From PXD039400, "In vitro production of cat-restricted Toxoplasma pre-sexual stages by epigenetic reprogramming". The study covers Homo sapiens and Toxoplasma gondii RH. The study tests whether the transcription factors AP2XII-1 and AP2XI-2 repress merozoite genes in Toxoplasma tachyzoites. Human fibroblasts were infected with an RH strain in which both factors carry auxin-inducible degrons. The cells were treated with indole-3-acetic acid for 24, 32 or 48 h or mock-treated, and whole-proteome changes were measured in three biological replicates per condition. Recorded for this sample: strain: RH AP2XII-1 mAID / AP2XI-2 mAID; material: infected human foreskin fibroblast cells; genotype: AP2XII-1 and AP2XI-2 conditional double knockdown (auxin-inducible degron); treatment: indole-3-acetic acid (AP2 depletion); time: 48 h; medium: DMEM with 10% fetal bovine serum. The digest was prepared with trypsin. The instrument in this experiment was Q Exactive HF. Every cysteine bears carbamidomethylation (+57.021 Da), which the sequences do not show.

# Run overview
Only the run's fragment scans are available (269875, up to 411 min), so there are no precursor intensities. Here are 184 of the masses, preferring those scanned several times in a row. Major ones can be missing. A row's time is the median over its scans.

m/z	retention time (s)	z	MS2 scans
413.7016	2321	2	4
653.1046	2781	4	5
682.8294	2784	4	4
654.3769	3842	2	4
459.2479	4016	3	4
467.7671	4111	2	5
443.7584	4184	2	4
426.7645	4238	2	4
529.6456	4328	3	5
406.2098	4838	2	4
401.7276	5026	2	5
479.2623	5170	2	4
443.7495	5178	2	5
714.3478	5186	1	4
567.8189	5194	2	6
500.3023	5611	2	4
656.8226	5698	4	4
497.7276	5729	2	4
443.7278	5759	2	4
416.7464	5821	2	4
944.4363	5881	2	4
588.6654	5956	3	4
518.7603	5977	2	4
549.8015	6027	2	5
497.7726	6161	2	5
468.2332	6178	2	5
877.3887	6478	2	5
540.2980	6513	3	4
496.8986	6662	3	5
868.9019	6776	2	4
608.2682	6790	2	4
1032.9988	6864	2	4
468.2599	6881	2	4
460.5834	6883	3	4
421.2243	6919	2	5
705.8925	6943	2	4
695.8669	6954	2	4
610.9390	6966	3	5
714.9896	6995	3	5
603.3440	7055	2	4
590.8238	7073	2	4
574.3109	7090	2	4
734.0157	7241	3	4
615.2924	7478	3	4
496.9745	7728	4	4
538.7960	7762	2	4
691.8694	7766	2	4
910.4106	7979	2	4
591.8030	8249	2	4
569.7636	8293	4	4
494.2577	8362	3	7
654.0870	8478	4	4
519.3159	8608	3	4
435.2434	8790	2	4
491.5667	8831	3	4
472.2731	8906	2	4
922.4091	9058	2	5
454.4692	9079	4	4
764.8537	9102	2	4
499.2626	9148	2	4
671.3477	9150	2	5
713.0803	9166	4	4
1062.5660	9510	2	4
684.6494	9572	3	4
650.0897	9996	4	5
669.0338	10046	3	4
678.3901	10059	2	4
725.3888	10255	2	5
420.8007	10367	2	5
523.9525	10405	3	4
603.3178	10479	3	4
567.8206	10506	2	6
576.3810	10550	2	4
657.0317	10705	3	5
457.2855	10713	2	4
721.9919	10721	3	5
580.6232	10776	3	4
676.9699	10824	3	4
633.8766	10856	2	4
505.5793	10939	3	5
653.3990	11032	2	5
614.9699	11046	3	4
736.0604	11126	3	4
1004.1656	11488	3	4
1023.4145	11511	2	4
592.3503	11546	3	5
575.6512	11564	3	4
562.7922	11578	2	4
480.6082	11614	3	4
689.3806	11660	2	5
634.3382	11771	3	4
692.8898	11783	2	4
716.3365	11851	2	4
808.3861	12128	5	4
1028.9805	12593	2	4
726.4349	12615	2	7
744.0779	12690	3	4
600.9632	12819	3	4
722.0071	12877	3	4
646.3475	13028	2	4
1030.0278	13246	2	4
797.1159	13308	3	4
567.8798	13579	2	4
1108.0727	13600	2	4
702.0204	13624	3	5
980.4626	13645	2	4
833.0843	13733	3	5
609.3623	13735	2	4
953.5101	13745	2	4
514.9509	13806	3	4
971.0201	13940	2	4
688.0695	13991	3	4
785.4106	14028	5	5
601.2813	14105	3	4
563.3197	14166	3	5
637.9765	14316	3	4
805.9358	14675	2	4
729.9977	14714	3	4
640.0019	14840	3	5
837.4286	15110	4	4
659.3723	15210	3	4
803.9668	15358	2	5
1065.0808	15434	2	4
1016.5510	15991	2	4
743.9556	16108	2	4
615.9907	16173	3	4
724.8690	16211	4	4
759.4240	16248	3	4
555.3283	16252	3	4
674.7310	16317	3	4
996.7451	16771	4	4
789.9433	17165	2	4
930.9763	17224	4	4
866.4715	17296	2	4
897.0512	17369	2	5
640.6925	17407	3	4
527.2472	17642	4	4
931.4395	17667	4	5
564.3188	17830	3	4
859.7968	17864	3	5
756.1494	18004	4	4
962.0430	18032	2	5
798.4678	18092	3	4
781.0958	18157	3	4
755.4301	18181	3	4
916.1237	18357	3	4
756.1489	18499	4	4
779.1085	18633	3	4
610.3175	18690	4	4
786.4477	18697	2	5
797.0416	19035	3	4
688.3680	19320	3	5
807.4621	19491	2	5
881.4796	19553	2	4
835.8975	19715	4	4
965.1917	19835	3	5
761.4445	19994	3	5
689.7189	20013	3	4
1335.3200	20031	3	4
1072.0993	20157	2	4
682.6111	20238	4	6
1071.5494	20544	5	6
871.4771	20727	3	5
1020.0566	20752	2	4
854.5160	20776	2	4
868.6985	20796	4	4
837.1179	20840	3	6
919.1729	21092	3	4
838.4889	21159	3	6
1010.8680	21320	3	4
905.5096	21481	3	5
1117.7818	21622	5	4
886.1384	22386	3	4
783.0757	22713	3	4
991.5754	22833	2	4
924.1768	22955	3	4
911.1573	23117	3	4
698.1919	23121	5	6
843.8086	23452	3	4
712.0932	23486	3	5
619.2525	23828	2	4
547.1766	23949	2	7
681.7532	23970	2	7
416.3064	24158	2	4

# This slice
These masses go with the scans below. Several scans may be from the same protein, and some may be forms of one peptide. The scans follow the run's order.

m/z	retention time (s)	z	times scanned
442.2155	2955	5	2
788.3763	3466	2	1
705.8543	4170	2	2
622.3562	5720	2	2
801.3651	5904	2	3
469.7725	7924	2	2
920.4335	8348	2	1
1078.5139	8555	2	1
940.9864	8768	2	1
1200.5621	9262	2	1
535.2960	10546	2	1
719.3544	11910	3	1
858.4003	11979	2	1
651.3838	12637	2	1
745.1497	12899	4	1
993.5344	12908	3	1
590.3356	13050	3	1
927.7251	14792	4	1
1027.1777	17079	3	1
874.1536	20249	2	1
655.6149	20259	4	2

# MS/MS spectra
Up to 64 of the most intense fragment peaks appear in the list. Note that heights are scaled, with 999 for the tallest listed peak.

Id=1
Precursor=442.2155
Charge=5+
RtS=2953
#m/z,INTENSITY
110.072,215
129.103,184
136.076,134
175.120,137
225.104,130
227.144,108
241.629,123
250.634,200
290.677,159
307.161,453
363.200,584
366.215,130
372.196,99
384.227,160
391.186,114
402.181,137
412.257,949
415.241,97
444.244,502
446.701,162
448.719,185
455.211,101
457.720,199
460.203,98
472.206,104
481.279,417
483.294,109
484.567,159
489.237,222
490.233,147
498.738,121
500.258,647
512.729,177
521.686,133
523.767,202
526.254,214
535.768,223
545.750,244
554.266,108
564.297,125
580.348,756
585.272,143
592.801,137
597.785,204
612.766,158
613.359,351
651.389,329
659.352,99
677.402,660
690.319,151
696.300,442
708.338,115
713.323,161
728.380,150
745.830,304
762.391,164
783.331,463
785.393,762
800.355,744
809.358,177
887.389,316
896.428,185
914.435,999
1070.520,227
Putative peptide: SQRPESDSHLGVEGDIHTSR (confident)
From: Selenide, water dikinase (TGRH88_032830, A0A7J6K5X8, Toxoplasma gondii)
Fragment ions: 175.12 (y_1 +R) | 363.20 (y_3 +TS) | 500.26 (y_4 +H) | 250.63 (y_4++) | 728.38 (y_6 +DI) | 785.39 (y_7 +G) | 914.44 (y_8 +E) | 457.72 (y_8++) | 1070.52 (y_10 +GV) | 535.77 (y_10++) | 372.20 (b_3 +SQR) | 800.36 (b_7) | 887.39 (b_8 +S) | 512.73 (b_9++ +H) | 597.79 (b_11++ +LG) | 241.63 (y_4-H2O++) | 896.43 (y_8-H2O) | 448.72 (y_8-H2O++) | 498.74 (y_9-NH3++) | 783.33 (b_7-NH3) | 110.07 (immonium H)

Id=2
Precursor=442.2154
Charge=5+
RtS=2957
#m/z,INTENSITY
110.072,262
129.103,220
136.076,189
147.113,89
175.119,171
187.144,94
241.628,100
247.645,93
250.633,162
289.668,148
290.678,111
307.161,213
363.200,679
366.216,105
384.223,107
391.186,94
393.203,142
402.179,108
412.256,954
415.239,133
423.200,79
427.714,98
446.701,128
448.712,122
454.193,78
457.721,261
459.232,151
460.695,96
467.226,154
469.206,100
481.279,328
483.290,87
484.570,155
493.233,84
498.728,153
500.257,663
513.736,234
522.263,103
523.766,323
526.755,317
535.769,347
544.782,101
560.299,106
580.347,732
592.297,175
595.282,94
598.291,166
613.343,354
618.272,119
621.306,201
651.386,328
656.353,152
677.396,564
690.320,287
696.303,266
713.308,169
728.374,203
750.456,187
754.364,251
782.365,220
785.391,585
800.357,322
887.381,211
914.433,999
Same precursor as scan 1 and at about the same time. Recurring here: scan 1's y_3, y_4, y_4++, y_6, y_7, y_8, y_8++ and y_10++.
Putative peptide: SQRPESDSHLGVEGDIHTSR (confident)
From: Selenide, water dikinase (TGRH88_032830, A0A7J6K5X8, Toxoplasma gondii)
Fragment ions: 175.12 (y_1 +R) | 363.20 (y_3 +TS) | 500.26 (y_4 +H) | 250.63 (y_4++) | 613.34 (y_5 +I) | 728.37 (y_6 +D) | 785.39 (y_7 +G) | 393.20 (y_7++) | 914.43 (y_8 +E) | 457.72 (y_8++) | 535.77 (y_10++ +GV) | 592.30 (y_11++ +L) | 598.29 (b_5) | 800.36 (b_7 +SD) | 887.38 (b_8 +S) | 241.63 (y_4-H2O++) | 448.71 (y_8-H2O++) | 526.76 (y_10-H2O++) | 423.20 (int(GDIH)) | 467.23 (int(DIHT)) | 110.07 (immonium H)

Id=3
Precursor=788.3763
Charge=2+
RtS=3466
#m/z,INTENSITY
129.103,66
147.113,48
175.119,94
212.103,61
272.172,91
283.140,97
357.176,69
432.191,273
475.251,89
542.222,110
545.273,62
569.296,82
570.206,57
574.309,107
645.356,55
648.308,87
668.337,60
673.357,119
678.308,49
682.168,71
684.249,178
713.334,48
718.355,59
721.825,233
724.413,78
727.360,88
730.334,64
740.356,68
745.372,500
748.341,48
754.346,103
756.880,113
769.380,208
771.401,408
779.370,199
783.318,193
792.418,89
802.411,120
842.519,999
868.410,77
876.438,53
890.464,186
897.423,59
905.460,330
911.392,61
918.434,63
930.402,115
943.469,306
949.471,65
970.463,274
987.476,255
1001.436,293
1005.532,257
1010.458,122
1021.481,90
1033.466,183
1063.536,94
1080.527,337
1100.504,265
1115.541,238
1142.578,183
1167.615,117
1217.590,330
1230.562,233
Putative peptide: SCNAHNVFAVGEAAK at M+1 (confident)
From: Selenide, water dikinase (TGRH88_032830, A0A7J6K5X8, Toxoplasma gondii)
Fragment ions: 147.11 (y_1 +K) | 475.25 (y_5) | 574.31 (y_6 +V) | 645.36 (y_7 +A) | 792.42 (y_8 +F) | 1005.53 (y_10 +NV) | 1142.58 (y_11 +H) | 570.21 (b_5) | 684.25 (b_6 +N) | 783.32 (b_7 +V) | 930.40 (b_8 +F) | 1001.44 (b_9 +A) | 1100.50 (b_10 +V) | 129.10 (y_1-H2O) | 779.37 (p-NH3++) | 357.18 (int(AVGE))

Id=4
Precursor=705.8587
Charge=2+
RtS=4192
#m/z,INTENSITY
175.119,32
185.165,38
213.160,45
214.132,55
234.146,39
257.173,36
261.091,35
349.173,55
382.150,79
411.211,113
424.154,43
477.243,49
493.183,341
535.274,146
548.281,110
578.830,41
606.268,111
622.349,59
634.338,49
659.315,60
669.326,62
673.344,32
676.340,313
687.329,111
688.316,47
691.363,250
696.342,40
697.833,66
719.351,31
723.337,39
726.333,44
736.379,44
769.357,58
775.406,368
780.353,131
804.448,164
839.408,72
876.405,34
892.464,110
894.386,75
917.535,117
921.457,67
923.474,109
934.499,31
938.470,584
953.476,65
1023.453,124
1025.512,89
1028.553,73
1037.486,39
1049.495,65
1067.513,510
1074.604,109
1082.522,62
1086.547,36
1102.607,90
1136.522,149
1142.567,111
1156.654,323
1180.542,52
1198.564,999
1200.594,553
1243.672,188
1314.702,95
Putative peptide: VLMEYVQASSGAR (confident)
From: Selenide, water dikinase (TGRH88_032830, A0A7J6K5X8, Toxoplasma gondii)
Fragment ions: 175.12 (y_1 +R) | 477.24 (y_5) | 548.28 (y_6 +A) | 676.34 (y_7 +Q) | 775.41 (y_8 +V) | 938.47 (y_9 +Y) | 1067.51 (y_10 +E) | 1198.56 (y_11 +M) | 213.16 (b_2 +VL) | 659.32 (y_7-NH3) | 1049.50 (y_10-H2O) | 1180.54 (y_11-H2O) | 185.17 (a_2) | 424.15 (int(MEY))

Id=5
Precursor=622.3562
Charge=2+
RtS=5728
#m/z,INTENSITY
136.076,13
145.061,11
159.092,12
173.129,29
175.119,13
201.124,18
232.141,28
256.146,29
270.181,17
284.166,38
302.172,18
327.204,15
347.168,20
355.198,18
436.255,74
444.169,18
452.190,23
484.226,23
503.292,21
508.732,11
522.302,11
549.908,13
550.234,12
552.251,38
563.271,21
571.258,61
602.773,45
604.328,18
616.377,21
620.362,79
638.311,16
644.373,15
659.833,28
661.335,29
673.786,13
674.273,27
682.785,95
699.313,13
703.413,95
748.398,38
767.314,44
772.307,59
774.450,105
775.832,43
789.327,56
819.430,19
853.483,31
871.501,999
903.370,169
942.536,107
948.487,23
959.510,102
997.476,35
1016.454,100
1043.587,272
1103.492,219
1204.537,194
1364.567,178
Putative peptide: SLTAPASLTGGLR (confident)
From: Selenide, water dikinase (TGRH88_032830, A0A7J6K5X8, Toxoplasma gondii)
Fragment ions: 175.12 (y_1 +R) | 503.29 (y_5) | 616.38 (y_6 +L) | 703.41 (y_7 +S) | 774.45 (y_8 +A) | 871.50 (y_9 +P) | 436.26 (y_9++) | 942.54 (y_10 +A) | 1043.59 (y_11 +T) | 522.30 (y_11++) | 201.12 (b_2 +SL) | 302.17 (b_3 +T) | 853.48 (y_9-H2O) | 355.20 (b_4-H2O) | 173.13 (a_2)

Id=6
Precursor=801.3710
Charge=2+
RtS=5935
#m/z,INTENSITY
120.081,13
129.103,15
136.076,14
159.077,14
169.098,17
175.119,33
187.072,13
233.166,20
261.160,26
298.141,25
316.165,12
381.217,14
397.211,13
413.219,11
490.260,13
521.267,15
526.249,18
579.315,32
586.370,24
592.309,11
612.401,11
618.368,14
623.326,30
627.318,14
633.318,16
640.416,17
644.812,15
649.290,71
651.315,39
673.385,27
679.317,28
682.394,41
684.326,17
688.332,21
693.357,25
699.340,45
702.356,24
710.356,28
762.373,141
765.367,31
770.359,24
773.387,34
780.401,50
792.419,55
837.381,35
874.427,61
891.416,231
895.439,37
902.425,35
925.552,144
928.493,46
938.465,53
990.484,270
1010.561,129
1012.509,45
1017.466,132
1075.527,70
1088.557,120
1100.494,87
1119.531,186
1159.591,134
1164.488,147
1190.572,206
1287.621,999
Putative peptide: DAQPAEVELCWQR (confident)
From: Selenide, water dikinase (TGRH88_032830, A0A7J6K5X8, Toxoplasma gondii)
Fragment ions: 175.12 (y_1 +R) | 649.29 (y_4 +CWQ) | 762.37 (y_5 +L) | 891.42 (y_6 +E) | 990.48 (y_7 +V) | 1119.53 (y_8 +E) | 1190.57 (y_9 +A) | 1287.62 (y_10 +P) | 187.07 (b_2 +DA) | 699.34 (y_11-H2O++) | 159.08 (a_2) | 169.10 (int(PA)) | 298.14 (int(PAE)) | 397.21 (int(PAEV)) | 526.25 (int(PAEVE))

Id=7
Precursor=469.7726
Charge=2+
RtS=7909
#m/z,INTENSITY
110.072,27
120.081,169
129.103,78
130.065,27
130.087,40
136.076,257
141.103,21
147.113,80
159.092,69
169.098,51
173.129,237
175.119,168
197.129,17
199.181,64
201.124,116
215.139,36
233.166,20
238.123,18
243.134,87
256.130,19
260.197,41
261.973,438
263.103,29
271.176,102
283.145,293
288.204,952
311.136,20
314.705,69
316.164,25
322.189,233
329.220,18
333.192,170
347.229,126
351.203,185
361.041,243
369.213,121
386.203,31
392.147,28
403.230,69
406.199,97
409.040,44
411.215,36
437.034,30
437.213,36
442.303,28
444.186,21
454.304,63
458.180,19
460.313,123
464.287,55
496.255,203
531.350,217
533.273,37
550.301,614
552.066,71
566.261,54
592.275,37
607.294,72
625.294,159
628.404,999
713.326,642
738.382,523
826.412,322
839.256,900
Putative peptide: YFPALSLK (confident)
From: Selenide, water dikinase (TGRH88_032830, A0A7J6K5X8, Toxoplasma gondii)
Fragment ions: 147.11 (y_1 +K) | 260.20 (y_2 +L) | 347.23 (y_3 +S) | 460.31 (y_4 +L) | 531.35 (y_5 +A) | 628.40 (y_6 +P) | 314.71 (y_6++) | 311.14 (b_2 +YF) | 129.10 (y_1-H2O) | 130.09 (y_1-NH3) | 329.22 (y_3-H2O) | 442.30 (y_4-H2O) | 283.15 (a_2) | 316.16 (int(FPA)) | 369.21 (int(PALS)) | 120.08 (immonium F) | 136.08 (immonium Y)

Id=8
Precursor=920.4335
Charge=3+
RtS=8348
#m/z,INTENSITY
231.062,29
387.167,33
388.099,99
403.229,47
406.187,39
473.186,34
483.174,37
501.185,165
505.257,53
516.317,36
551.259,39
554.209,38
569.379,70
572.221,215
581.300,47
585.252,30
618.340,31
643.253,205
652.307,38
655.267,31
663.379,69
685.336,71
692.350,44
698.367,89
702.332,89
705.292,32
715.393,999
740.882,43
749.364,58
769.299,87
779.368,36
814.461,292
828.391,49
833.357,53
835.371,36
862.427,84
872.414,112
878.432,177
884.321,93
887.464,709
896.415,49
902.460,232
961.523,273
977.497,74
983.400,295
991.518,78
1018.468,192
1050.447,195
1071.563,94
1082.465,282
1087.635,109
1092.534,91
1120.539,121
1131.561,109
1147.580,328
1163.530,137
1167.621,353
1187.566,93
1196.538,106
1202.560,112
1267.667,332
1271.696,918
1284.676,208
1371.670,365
Putative peptide: AAGASSSASSSEGIADSSSGEFVPLVCAR at M+2 (fairly confident)
From: Selenide, water dikinase (TGRH88_032830, A0A7J6K5X8, Toxoplasma gondii)
Fragment ions: 406.19 (y_3 +CAR) | 505.26 (y_4 +V) | 618.34 (y_5 +L) | 715.39 (y_6 +P) | 814.46 (y_7 +V) | 961.52 (y_8 +F) | 1147.58 (y_10 +GE) | 1050.45 (b_13) | 1163.53 (b_14 +I) | 698.37 (y_6-NH3)

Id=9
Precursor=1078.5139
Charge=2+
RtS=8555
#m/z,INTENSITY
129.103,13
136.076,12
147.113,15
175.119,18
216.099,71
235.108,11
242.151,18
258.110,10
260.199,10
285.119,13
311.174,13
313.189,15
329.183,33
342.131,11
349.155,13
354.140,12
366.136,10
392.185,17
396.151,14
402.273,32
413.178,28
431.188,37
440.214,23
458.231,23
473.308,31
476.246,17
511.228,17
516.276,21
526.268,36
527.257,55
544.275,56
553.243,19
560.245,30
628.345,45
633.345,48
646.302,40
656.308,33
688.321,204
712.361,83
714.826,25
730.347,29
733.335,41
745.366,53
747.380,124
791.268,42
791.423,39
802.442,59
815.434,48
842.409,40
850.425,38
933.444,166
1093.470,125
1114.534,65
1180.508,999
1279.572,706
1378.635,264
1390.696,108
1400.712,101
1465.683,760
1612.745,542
Putative peptide: SQSQLFSVVSCGENCAVGVK (confident)
From: Selenide, water dikinase (TGRH88_032830, A0A7J6K5X8, Toxoplasma gondii)
Fragment ions: 147.11 (y_1 +K) | 402.27 (y_4 +VGV) | 473.31 (y_5 +A) | 633.35 (y_6 +C) | 747.38 (y_7 +N) | 933.44 (y_9 +GE) | 1093.47 (y_10 +C) | 1180.51 (y_11 +S) | 1279.57 (y_12 +V) | 1378.64 (y_13 +V) | 1465.68 (y_14 +S) | 733.34 (y_14++) | 1612.75 (y_15 +F) | 216.10 (b_2 +SQ) | 431.19 (b_4 +SQ) | 544.28 (b_5 +L) | 129.10 (y_1-H2O) | 730.35 (y_7-NH3) | 285.12 (b_3-H2O) | 413.18 (b_4-H2O) | 526.27 (b_5-H2O) | 516.28 (a_5) | 235.11 (int(FS)) | 242.15 (int(QL)) | 329.18 (int(SQL))

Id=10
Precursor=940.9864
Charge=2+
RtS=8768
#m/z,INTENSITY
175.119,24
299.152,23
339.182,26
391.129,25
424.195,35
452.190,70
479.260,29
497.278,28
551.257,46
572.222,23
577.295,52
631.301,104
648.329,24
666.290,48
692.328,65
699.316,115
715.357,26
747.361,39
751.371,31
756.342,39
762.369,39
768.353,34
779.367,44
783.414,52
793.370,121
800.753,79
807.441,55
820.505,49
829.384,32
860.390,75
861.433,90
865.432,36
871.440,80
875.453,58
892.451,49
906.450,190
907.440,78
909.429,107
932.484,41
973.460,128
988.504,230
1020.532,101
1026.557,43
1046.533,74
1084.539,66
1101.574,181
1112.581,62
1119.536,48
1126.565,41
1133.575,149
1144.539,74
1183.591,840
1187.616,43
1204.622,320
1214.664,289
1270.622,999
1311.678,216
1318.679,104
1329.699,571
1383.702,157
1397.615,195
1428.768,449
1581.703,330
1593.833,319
Putative peptide: DQAHVDLLQLCQVAGGR at M+1 (confident)
From: Selenide, water dikinase (TGRH88_032830, A0A7J6K5X8, Toxoplasma gondii)
Fragment ions: 175.12 (y_1 +R) | 747.36 (y_7) | 988.50 (y_9 +QL) | 1101.57 (y_10 +L) | 1214.66 (y_11 +L) | 1329.70 (y_12 +D) | 1428.77 (y_13 +V) | 783.41 (y_14++ +H) | 452.19 (b_4) | 551.26 (b_5 +V) | 666.29 (b_6 +D) | 779.37 (b_7 +L) | 892.45 (b_8 +L) | 1084.54 (y_10-NH3) | 1311.68 (y_12-H2O) | 424.20 (a_4) | 751.37 (a_7)

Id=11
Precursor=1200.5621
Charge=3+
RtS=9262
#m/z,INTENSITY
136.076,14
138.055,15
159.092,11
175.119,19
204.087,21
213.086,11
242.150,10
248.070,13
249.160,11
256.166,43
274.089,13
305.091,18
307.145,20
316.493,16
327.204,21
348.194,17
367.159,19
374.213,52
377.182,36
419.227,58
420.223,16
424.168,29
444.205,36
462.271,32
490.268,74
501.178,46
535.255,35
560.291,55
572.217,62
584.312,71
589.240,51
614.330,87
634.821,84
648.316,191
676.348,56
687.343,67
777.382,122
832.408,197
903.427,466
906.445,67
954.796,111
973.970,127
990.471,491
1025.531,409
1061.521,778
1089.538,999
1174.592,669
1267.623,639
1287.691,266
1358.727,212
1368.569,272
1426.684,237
Putative peptide: AALYAWTSPSLAASEAATACDSAGADPESKPTGM[Oxidation]AR at M+1 (tentative)
From: Selenide, water dikinase (TGRH88_032830, A0A7J6K5X8, Toxoplasma gondii), if the peptide is right
Fragment ions: 175.12 (y_1 +R) | 648.32 (y_6) | 1089.54 (y_10) | 256.17 (b_3 +AAL) | 419.23 (b_4 +Y) | 490.27 (b_5 +A) | 676.35 (b_6 +W) | 777.38 (b_7 +T) | 584.31 (y_6-CH4SO) | 462.27 (a_5) | 327.20 (int(KPT)) | 348.19 (int(ALY)) | 136.08 (immonium Y) | 159.09 (immonium W)

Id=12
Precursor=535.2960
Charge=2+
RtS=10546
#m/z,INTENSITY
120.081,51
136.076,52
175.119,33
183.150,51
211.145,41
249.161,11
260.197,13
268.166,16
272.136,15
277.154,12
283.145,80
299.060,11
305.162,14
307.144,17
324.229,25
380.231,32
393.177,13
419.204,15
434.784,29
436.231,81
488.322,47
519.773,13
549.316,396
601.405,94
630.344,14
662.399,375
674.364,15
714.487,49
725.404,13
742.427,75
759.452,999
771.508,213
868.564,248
Putative peptide: FYPLLFNR (confident)
From: Selenide, water dikinase (TGRH88_032830, A0A7J6K5X8, Toxoplasma gondii)
Fragment ions: 175.12 (y_1 +R) | 436.23 (y_3 +FN) | 549.32 (y_4 +L) | 662.40 (y_5 +L) | 759.45 (y_6 +P) | 380.23 (y_6++) | 272.14 (y_2-NH3) | 419.20 (y_3-NH3) | 742.43 (y_6-NH3) | 283.15 (a_2) | 183.15 (int(PL-CO)) | 211.15 (int(PL)) | 324.23 (int(PLL)) | 120.08 (immonium F) | 136.08 (immonium Y)
Likely co-fragmented peptide: VTPGLLLSLR, 2+, precursor 534.84. Ions: 488.32 (y_4) | 601.41 (y_5) | 714.49 (y_6) | 771.51 (y_7) | 868.56 (y_8)

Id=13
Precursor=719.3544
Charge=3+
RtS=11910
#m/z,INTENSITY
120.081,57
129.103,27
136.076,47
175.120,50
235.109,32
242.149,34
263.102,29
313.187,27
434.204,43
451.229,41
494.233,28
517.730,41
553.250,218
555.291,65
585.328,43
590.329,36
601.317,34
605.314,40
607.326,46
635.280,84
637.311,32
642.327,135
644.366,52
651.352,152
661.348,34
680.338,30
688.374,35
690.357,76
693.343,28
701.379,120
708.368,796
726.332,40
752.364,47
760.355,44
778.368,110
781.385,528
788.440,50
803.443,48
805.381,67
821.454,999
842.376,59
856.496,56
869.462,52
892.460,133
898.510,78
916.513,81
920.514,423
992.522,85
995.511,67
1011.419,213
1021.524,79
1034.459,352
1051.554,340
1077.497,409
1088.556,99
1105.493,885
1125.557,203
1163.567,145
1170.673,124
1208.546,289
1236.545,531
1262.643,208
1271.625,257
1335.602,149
Putative peptide: LREEGGYDNAMVIGSIFER (confident)
From: Selenide, water dikinase (TGRH88_032830, A0A7J6K5X8, Toxoplasma gondii)
Fragment ions: 175.12 (y_1 +R) | 451.23 (y_3 +FE) | 651.35 (y_5 +SI) | 708.37 (y_6 +G) | 821.45 (y_7 +I) | 920.51 (y_8 +V) | 1051.55 (y_9 +M) | 642.33 (b_6) | 805.38 (b_7 +Y) | 1034.46 (b_9 +DN) | 517.73 (b_9++) | 1105.49 (b_10 +A) | 553.25 (b_10++) | 1236.55 (b_11 +M) | 1335.60 (b_12 +V) | 434.20 (y_3-NH3) | 690.36 (y_6-H2O) | 803.44 (y_7-H2O) | 1077.50 (a_10) | 1208.55 (a_11) | 120.08 (immonium F) | 136.08 (immonium Y)
Likely co-fragmented peptide: LQAALEQEHLVDGVVFETLPEHAEAK, 4+, precursor 719.12. Ions: 242.15 (b_2) | 313.19 (b_3) | 555.29 (y_5) | 781.39 (y_7) | 995.51 (y_9) | 1271.63 (y_11)

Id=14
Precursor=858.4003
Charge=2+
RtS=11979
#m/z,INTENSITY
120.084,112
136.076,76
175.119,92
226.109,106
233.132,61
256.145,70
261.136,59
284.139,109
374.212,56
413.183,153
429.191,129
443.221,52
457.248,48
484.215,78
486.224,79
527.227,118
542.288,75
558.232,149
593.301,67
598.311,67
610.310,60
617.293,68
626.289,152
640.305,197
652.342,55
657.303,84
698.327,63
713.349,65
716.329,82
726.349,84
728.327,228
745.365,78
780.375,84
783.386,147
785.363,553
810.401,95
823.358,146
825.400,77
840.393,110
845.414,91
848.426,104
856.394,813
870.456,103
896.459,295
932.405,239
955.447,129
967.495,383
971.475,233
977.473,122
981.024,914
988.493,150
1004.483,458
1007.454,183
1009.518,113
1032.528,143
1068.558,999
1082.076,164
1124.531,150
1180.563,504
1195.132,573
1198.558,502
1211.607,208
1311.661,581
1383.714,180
Putative peptide: YAPWENVAGAVECLH (confident)
From: Selenide, water dikinase (TGRH88_032830, A0A7J6K5X8, Toxoplasma gondii)
Fragment ions: 429.19 (y_3 +CLH) | 558.23 (y_4 +E) | 657.30 (y_5 +V) | 728.33 (y_6 +A) | 785.36 (y_7 +G) | 856.39 (y_8 +A) | 1198.56 (y_11 +ENV) | 1180.56 (y_11-H2O) | 413.18 (int(PWE)) | 484.22 (int(APWE)) | 527.23 (int(PWEN)) | 626.29 (int(PWENV)) | 136.08 (immonium Y)

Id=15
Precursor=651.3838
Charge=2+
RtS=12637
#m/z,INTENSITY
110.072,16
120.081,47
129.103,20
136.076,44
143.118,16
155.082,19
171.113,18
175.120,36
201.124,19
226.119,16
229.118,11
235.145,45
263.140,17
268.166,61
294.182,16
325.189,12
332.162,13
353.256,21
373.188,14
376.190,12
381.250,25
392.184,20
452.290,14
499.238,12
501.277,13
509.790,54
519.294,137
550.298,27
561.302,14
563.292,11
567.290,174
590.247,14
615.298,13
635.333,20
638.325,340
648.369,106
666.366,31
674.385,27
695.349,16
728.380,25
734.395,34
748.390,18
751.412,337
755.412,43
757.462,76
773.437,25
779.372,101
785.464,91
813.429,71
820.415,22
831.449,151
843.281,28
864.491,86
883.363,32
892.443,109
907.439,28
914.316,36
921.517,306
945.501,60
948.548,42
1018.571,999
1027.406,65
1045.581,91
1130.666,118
Putative peptide: GLLPGLLAGAYTR (confident)
From: Selenide, water dikinase (TGRH88_032830, A0A7J6K5X8, Toxoplasma gondii)
Fragment ions: 175.12 (y_1 +R) | 567.29 (y_5) | 638.33 (y_6 +A) | 751.41 (y_7 +L) | 864.49 (y_8 +L) | 921.52 (y_9 +G) | 1018.57 (y_10 +P) | 509.79 (y_10++) | 171.11 (b_2 +GL) | 381.25 (b_4 +LP) | 501.28 (y_10-NH3++) | 143.12 (a_2) | 353.26 (a_4) | 155.08 (int(PG)) | 268.17 (int(LPG)) | 452.29 (int(PGLLA)) | 136.08 (immonium Y)

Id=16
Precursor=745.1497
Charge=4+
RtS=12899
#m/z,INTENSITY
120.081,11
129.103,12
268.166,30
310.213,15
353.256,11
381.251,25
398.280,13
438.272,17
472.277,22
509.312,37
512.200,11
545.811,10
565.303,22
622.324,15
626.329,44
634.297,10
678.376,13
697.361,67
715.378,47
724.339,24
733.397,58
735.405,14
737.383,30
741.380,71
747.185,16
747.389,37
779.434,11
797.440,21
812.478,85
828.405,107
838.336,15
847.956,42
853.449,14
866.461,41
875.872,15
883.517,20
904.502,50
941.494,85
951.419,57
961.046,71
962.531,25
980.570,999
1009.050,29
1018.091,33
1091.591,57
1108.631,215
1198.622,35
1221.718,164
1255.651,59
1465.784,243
Putative peptide: GSAEAQEGDVLILTKPLGTGVIMAGHVEGK (fairly confident)
From: Selenide, water dikinase (TGRH88_032830, A0A7J6K5X8, Toxoplasma gondii)
Fragment ions: 626.33 (y_6) | 697.36 (y_7 +A) | 828.41 (y_8 +M) | 941.49 (y_9 +I) | 1198.62 (y_12 +TGV) | 1255.65 (y_13 +G) | 1465.78 (y_15 +PL) | 733.40 (y_15++) | 797.44 (y_16++ +K) | 847.96 (y_17++ +T) | 904.50 (y_18++ +L) | 961.05 (y_19++ +I) | 129.10 (y_1-H2O) | 853.45 (b_17-NH3++)
Likely co-fragmented peptide: APVLQPAPWLQLR, 2+, precursor 744.94. Ions: 268.17 (b_3) | 381.25 (b_4) | 812.48 (y_6) | 883.52 (y_7) | 980.57 (y_8) | 1108.63 (y_9)

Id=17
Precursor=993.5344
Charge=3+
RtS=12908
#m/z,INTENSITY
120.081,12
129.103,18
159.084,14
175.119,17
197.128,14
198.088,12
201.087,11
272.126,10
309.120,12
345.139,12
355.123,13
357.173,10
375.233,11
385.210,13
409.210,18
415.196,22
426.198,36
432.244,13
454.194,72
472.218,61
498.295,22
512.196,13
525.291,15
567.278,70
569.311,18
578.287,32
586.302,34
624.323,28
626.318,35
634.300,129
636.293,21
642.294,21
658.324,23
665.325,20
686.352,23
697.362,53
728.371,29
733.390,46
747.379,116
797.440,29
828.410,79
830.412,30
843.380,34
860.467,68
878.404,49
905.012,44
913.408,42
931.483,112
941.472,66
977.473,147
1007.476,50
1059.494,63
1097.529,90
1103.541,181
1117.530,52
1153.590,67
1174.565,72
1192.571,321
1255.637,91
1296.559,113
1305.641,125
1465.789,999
Putative peptide: GSAEAQEGDVLILTKPLGTGVIMAGHVEGK at M+1 (fairly confident)
From: Selenide, water dikinase (TGRH88_032830, A0A7J6K5X8, Toxoplasma gondii)
Fragment ions: 432.24 (y_4) | 569.31 (y_5 +H) | 626.32 (y_6 +G) | 697.36 (y_7 +A) | 828.41 (y_8 +M) | 941.47 (y_9 +I) | 1255.64 (y_13) | 1465.79 (y_15 +PL) | 733.39 (y_15++) | 797.44 (y_16++ +K) | 345.14 (b_4) | 129.10 (y_1-H2O) | 198.09 (b_3-H2O) | 385.21 (int(GDVL))

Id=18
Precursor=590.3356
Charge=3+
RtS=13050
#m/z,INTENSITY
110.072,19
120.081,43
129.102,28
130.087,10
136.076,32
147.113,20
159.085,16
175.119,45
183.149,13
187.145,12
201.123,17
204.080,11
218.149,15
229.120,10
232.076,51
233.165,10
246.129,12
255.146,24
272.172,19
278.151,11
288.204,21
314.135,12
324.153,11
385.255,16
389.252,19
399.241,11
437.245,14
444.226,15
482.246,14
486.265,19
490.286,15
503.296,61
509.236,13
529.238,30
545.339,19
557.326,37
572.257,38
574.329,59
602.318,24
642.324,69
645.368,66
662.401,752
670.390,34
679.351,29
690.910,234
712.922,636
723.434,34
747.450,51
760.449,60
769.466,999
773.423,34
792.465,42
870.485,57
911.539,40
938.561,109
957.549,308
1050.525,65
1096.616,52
Putative peptide: ACITPLRPLSQFLPR (confident)
From: Selenide, water dikinase (TGRH88_032830, A0A7J6K5X8, Toxoplasma gondii)
Fragment ions: 175.12 (y_1 +R) | 272.17 (y_2 +P) | 385.26 (y_3 +L) | 957.55 (y_8) | 557.33 (y_9++ +R) | 662.40 (y_11++ +PL) | 712.92 (y_12++ +T) | 769.47 (y_13++ +I) | 232.08 (b_2 +AC) | 255.15 (y_2-NH3) | 1096.62 (y_9-NH3) | 760.45 (y_13-H2O++) | 204.08 (a_2) | 201.12 (int(LS)) | 120.08 (immonium F)

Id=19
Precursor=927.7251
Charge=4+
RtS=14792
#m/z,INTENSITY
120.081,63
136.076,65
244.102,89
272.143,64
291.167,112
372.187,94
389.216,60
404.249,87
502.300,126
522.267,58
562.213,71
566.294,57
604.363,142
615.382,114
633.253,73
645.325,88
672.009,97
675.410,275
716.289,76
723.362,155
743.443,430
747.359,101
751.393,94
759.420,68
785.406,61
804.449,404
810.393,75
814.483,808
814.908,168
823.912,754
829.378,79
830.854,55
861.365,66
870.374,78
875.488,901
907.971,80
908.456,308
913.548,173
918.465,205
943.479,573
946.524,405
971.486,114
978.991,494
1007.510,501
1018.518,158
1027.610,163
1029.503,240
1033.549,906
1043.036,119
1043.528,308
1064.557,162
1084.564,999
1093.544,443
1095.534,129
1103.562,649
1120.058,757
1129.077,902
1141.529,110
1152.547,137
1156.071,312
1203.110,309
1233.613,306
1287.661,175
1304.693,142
Putative peptide: KHAGPLQAAQEGTQTQPAAAGATAFAEASAAEASLLSGK (confident)
From: Selenide, water dikinase (TGRH88_032830, A0A7J6K5X8, Toxoplasma gondii)
Fragment ions: 291.17 (y_3 +SGK) | 404.25 (y_4 +L) | 675.41 (y_7 +ASL) | 804.45 (y_8 +E) | 875.49 (y_9 +A) | 946.52 (y_10 +A) | 1033.55 (y_11 +S) | 1233.61 (y_13 +EA) | 1304.69 (y_14 +A) | 1095.53 (y_24++) | 604.36 (b_6) | 566.29 (b_11++) | 645.33 (b_13++ +GT) | 823.91 (b_16++ +QTQ) | 907.97 (b_18++ +PA) | 943.48 (b_19++ +A) | 978.99 (b_20++ +A) | 1007.51 (b_21++ +G) | 672.01 (b_21+++) | 1043.04 (b_22++ +A) | 1093.54 (b_23++ +T) | 1129.08 (b_24++ +A) | 1287.66 (y_14-NH3) | 814.91 (b_16-H2O++) | 1084.56 (b_23-H2O++) | 1120.06 (b_24-H2O++) | 120.08 (immonium F)
Likely co-fragmented peptide: SGYPSDFDATYCYGLGNVAGALIQNK, 3+, precursor 927.77. Ions: 389.22 (y_3) | 502.30 (y_4) | 615.38 (y_5) | 743.44 (y_7) | 814.48 (y_8) | 913.55 (y_9)

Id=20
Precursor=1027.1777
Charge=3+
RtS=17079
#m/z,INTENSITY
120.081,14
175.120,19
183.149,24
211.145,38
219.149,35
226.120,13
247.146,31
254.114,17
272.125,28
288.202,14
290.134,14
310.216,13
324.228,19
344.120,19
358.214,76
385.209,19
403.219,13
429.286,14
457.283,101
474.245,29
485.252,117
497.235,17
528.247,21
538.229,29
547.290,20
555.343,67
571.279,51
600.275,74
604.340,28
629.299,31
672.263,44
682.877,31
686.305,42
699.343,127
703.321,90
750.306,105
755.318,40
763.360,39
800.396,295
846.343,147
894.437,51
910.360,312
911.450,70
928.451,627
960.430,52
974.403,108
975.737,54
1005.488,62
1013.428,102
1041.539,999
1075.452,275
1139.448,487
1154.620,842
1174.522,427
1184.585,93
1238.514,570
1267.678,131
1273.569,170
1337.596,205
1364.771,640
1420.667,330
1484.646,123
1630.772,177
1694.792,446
Putative peptide: STTLANDPCVEALGGDNPLLIQTVDFYR (fairly confident)
From: Selenide, water dikinase (TGRH88_032830, A0A7J6K5X8, Toxoplasma gondii)
Fragment ions: 175.12 (y_1 +R) | 485.25 (y_3 +FY) | 600.28 (y_4 +D) | 699.34 (y_5 +V) | 800.40 (y_6 +T) | 928.45 (y_7 +Q) | 1041.54 (y_8 +I) | 1154.62 (y_9 +L) | 1364.77 (y_11 +PL) | 682.88 (y_11++) | 290.13 (b_3 +STT) | 403.22 (b_4 +L) | 703.32 (b_7 +AND) | 272.13 (b_3-H2O) | 385.21 (b_4-H2O) | 571.28 (b_6-NH3) | 686.31 (b_7-NH3) | 183.15 (int(PL-CO)) | 211.15 (int(PL)) | 324.23 (int(PLL)) | 344.12 (int(GGDN)) | 120.08 (immonium F)
Likely co-fragmented peptide: FVLPIFVVTQCPDSM[Oxidation]ER, 2+, precursor 1027.51. Ions: 247.15 (b_2) | 457.28 (b_4) | 538.23 (y_4) | 750.31 (y_6) | 1139.45 (y_9) | 1238.51 (y_10) | 1484.65 (y_12) | 1694.79 (y_14)

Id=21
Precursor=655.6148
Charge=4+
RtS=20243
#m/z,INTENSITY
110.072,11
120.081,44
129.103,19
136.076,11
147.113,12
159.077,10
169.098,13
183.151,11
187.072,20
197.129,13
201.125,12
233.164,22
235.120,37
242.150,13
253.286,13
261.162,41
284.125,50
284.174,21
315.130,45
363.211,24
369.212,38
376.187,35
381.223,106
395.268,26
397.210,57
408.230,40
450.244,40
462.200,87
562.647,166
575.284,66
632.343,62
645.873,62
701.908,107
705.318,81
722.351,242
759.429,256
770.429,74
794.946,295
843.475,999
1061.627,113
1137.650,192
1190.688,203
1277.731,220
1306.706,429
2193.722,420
Putative peptide: DAQFIFLVPADLVEGLRPGTVPHK (confident)
From: SURF1-like protein (BN1205_095250, B6K8I5, Toxoplasma gondii)
Fragment ions: 147.11 (y_1 +K) | 284.17 (y_2 +H) | 381.22 (y_3 +P) | 1061.63 (y_10) | 1190.69 (y_11 +E) | 701.91 (y_13++ +LV) | 759.43 (y_14++ +D) | 794.95 (y_15++ +A) | 843.48 (y_16++ +P) | 562.65 (y_16+++) | 187.07 (b_2 +DA) | 315.13 (b_3 +Q) | 462.20 (b_4 +F) | 575.28 (b_5 +I) | 722.35 (b_6 +F) | 129.10 (y_1-H2O) | 705.32 (b_6-NH3) | 159.08 (a_2) | 169.10 (int(PA)) | 197.13 (int(VP)) | 201.13 (int(TV)) | 233.16 (int(FI-CO)) | 235.12 (int(PH)) | 261.16 (int(FI)) | 284.13 (int(PAD)) | 397.21 (int(PADL)) | 408.23 (int(FIF)) | 110.07 (immonium H) | 120.08 (immonium F)

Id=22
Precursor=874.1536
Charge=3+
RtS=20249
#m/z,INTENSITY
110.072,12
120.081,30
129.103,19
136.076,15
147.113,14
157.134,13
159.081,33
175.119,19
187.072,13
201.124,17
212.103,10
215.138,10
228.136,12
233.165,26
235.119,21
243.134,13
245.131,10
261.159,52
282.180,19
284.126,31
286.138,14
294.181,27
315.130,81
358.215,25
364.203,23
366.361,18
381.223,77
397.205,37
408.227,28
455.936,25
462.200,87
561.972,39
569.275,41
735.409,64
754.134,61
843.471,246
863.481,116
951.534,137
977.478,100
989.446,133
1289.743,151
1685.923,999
Putative peptide: DAQFIFLVPADLVEGLRPGTVPHK at M+1 (fairly confident)
From: SURF1-like protein (BN1205_095250, B6K8I5, Toxoplasma gondii)
Fragment ions: 147.11 (y_1 +K) | 381.22 (y_3 +PH) | 735.41 (y_7) | 1289.74 (y_12) | 1685.92 (y_16) | 843.47 (y_16++) | 187.07 (b_2 +DA) | 315.13 (b_3 +Q) | 462.20 (b_4 +F) | 129.10 (y_1-H2O) | 364.20 (y_3-NH3) | 201.12 (int(TV)) | 233.17 (int(FI-CO)) | 235.12 (int(PH)) | 261.16 (int(FI)) | 284.13 (int(PAD)) | 286.14 (int(VEG)) | 408.23 (int(FIF)) | 110.07 (immonium H) | 120.08 (immonium F)

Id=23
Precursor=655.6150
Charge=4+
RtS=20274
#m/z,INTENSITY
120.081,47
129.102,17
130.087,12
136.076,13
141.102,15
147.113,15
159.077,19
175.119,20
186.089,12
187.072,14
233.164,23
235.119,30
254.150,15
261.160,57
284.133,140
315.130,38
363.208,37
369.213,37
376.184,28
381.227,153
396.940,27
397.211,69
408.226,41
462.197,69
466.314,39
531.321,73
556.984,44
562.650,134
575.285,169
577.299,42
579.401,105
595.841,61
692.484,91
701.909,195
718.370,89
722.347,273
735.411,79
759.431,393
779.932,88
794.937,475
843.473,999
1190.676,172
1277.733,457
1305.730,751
The same precursor as scan 21. Recurring here: that scan's y_1, y_3, y_11, y_13++, y_14++, y_15++, y_16++ and y_16+++.
Putative peptide: DAQFIFLVPADLVEGLRPGTVPHK (confident)
From: SURF1-like protein (BN1205_095250, B6K8I5, Toxoplasma gondii)
Fragment ions: 147.11 (y_1 +K) | 381.23 (y_3 +PH) | 735.41 (y_7) | 531.32 (y_10++ +GLR) | 1190.68 (y_11 +E) | 595.84 (y_11++) | 701.91 (y_13++ +LV) | 759.43 (y_14++ +D) | 794.94 (y_15++ +A) | 843.47 (y_16++ +P) | 562.65 (y_16+++) | 187.07 (b_2 +DA) | 315.13 (b_3 +Q) | 462.20 (b_4 +F) | 575.29 (b_5 +I) | 722.35 (b_6 +F) | 129.10 (y_1-H2O) | 130.09 (y_1-NH3) | 159.08 (a_2) | 233.16 (int(FI-CO)) | 235.12 (int(PH)) | 261.16 (int(FI)) | 397.21 (int(PADL)) | 408.23 (int(FIF)) | 120.08 (immonium F)

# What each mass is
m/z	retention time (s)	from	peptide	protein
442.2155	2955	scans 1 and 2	SQRPESDSHLGVEGDIHTSR	Selenide, water dikinase (A0A7J6K5X8)
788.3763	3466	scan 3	SCNAHNVFAVGEAAK at M+1	Selenide, water dikinase (A0A7J6K5X8)
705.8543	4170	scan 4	VLMEYVQASSGAR	Selenide, water dikinase (A0A7J6K5X8)
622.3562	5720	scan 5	SLTAPASLTGGLR	Selenide, water dikinase (A0A7J6K5X8)
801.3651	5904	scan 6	DAQPAEVELCWQR	Selenide, water dikinase (A0A7J6K5X8)
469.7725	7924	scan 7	YFPALSLK	Selenide, water dikinase (A0A7J6K5X8)
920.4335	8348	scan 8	AAGASSSASSSEGIADSSSGEFVPLVCAR at M+2	Selenide, water dikinase (A0A7J6K5X8)
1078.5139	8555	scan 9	SQSQLFSVVSCGENCAVGVK	Selenide, water dikinase (A0A7J6K5X8)
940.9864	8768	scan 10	DQAHVDLLQLCQVAGGR at M+1	Selenide, water dikinase (A0A7J6K5X8)
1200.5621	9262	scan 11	AALYAWTSPSLAASEAATACDSAGADPESKPTGM[Oxidation]AR at M+1 (uncertain)	Selenide, water dikinase (A0A7J6K5X8), if the peptide is right
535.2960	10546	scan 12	FYPLLFNR	Selenide, water dikinase (A0A7J6K5X8)
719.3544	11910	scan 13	LREEGGYDNAMVIGSIFER	Selenide, water dikinase (A0A7J6K5X8)
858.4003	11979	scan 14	YAPWENVAGAVECLH	Selenide, water dikinase (A0A7J6K5X8)
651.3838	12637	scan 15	GLLPGLLAGAYTR	Selenide, water dikinase (A0A7J6K5X8)
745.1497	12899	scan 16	GSAEAQEGDVLILTKPLGTGVIMAGHVEGK	Selenide, water dikinase (A0A7J6K5X8)
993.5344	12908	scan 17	GSAEAQEGDVLILTKPLGTGVIMAGHVEGK at M+1	Selenide, water dikinase (A0A7J6K5X8)
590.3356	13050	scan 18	ACITPLRPLSQFLPR	Selenide, water dikinase (A0A7J6K5X8)
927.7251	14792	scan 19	KHAGPLQAAQEGTQTQPAAAGATAFAEASAAEASLLSGK	Selenide, water dikinase (A0A7J6K5X8)
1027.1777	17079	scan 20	STTLANDPCVEALGGDNPLLIQTVDFYR	Selenide, water dikinase (A0A7J6K5X8)
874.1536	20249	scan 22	DAQFIFLVPADLVEGLRPGTVPHK at M+1	SURF1-like protein (B6K8I5)
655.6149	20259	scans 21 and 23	DAQFIFLVPADLVEGLRPGTVPHK	SURF1-like protein (B6K8I5)

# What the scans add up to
- Scans 1, 2, 3, 4, 5, 6, 7, 8, 9, 10, 12, 13, 14, 15, 16, 17, 18, 19 and 20: 17 peptides of Selenide, water dikinase (TGRH88_032830, A0A7J6K5X8, Toxoplasma gondii). These scans cover residues 60-89, 171-185, 318-330, 400-438, 500-514, 553-572, 614-626, 712-724, 823-830, 870-897, 991-1010, 1021-1050, 1124-1152, 1183-1190, 1247-1265 and 1284-1298 of its 1298 residues. Scan 11 may belong here too.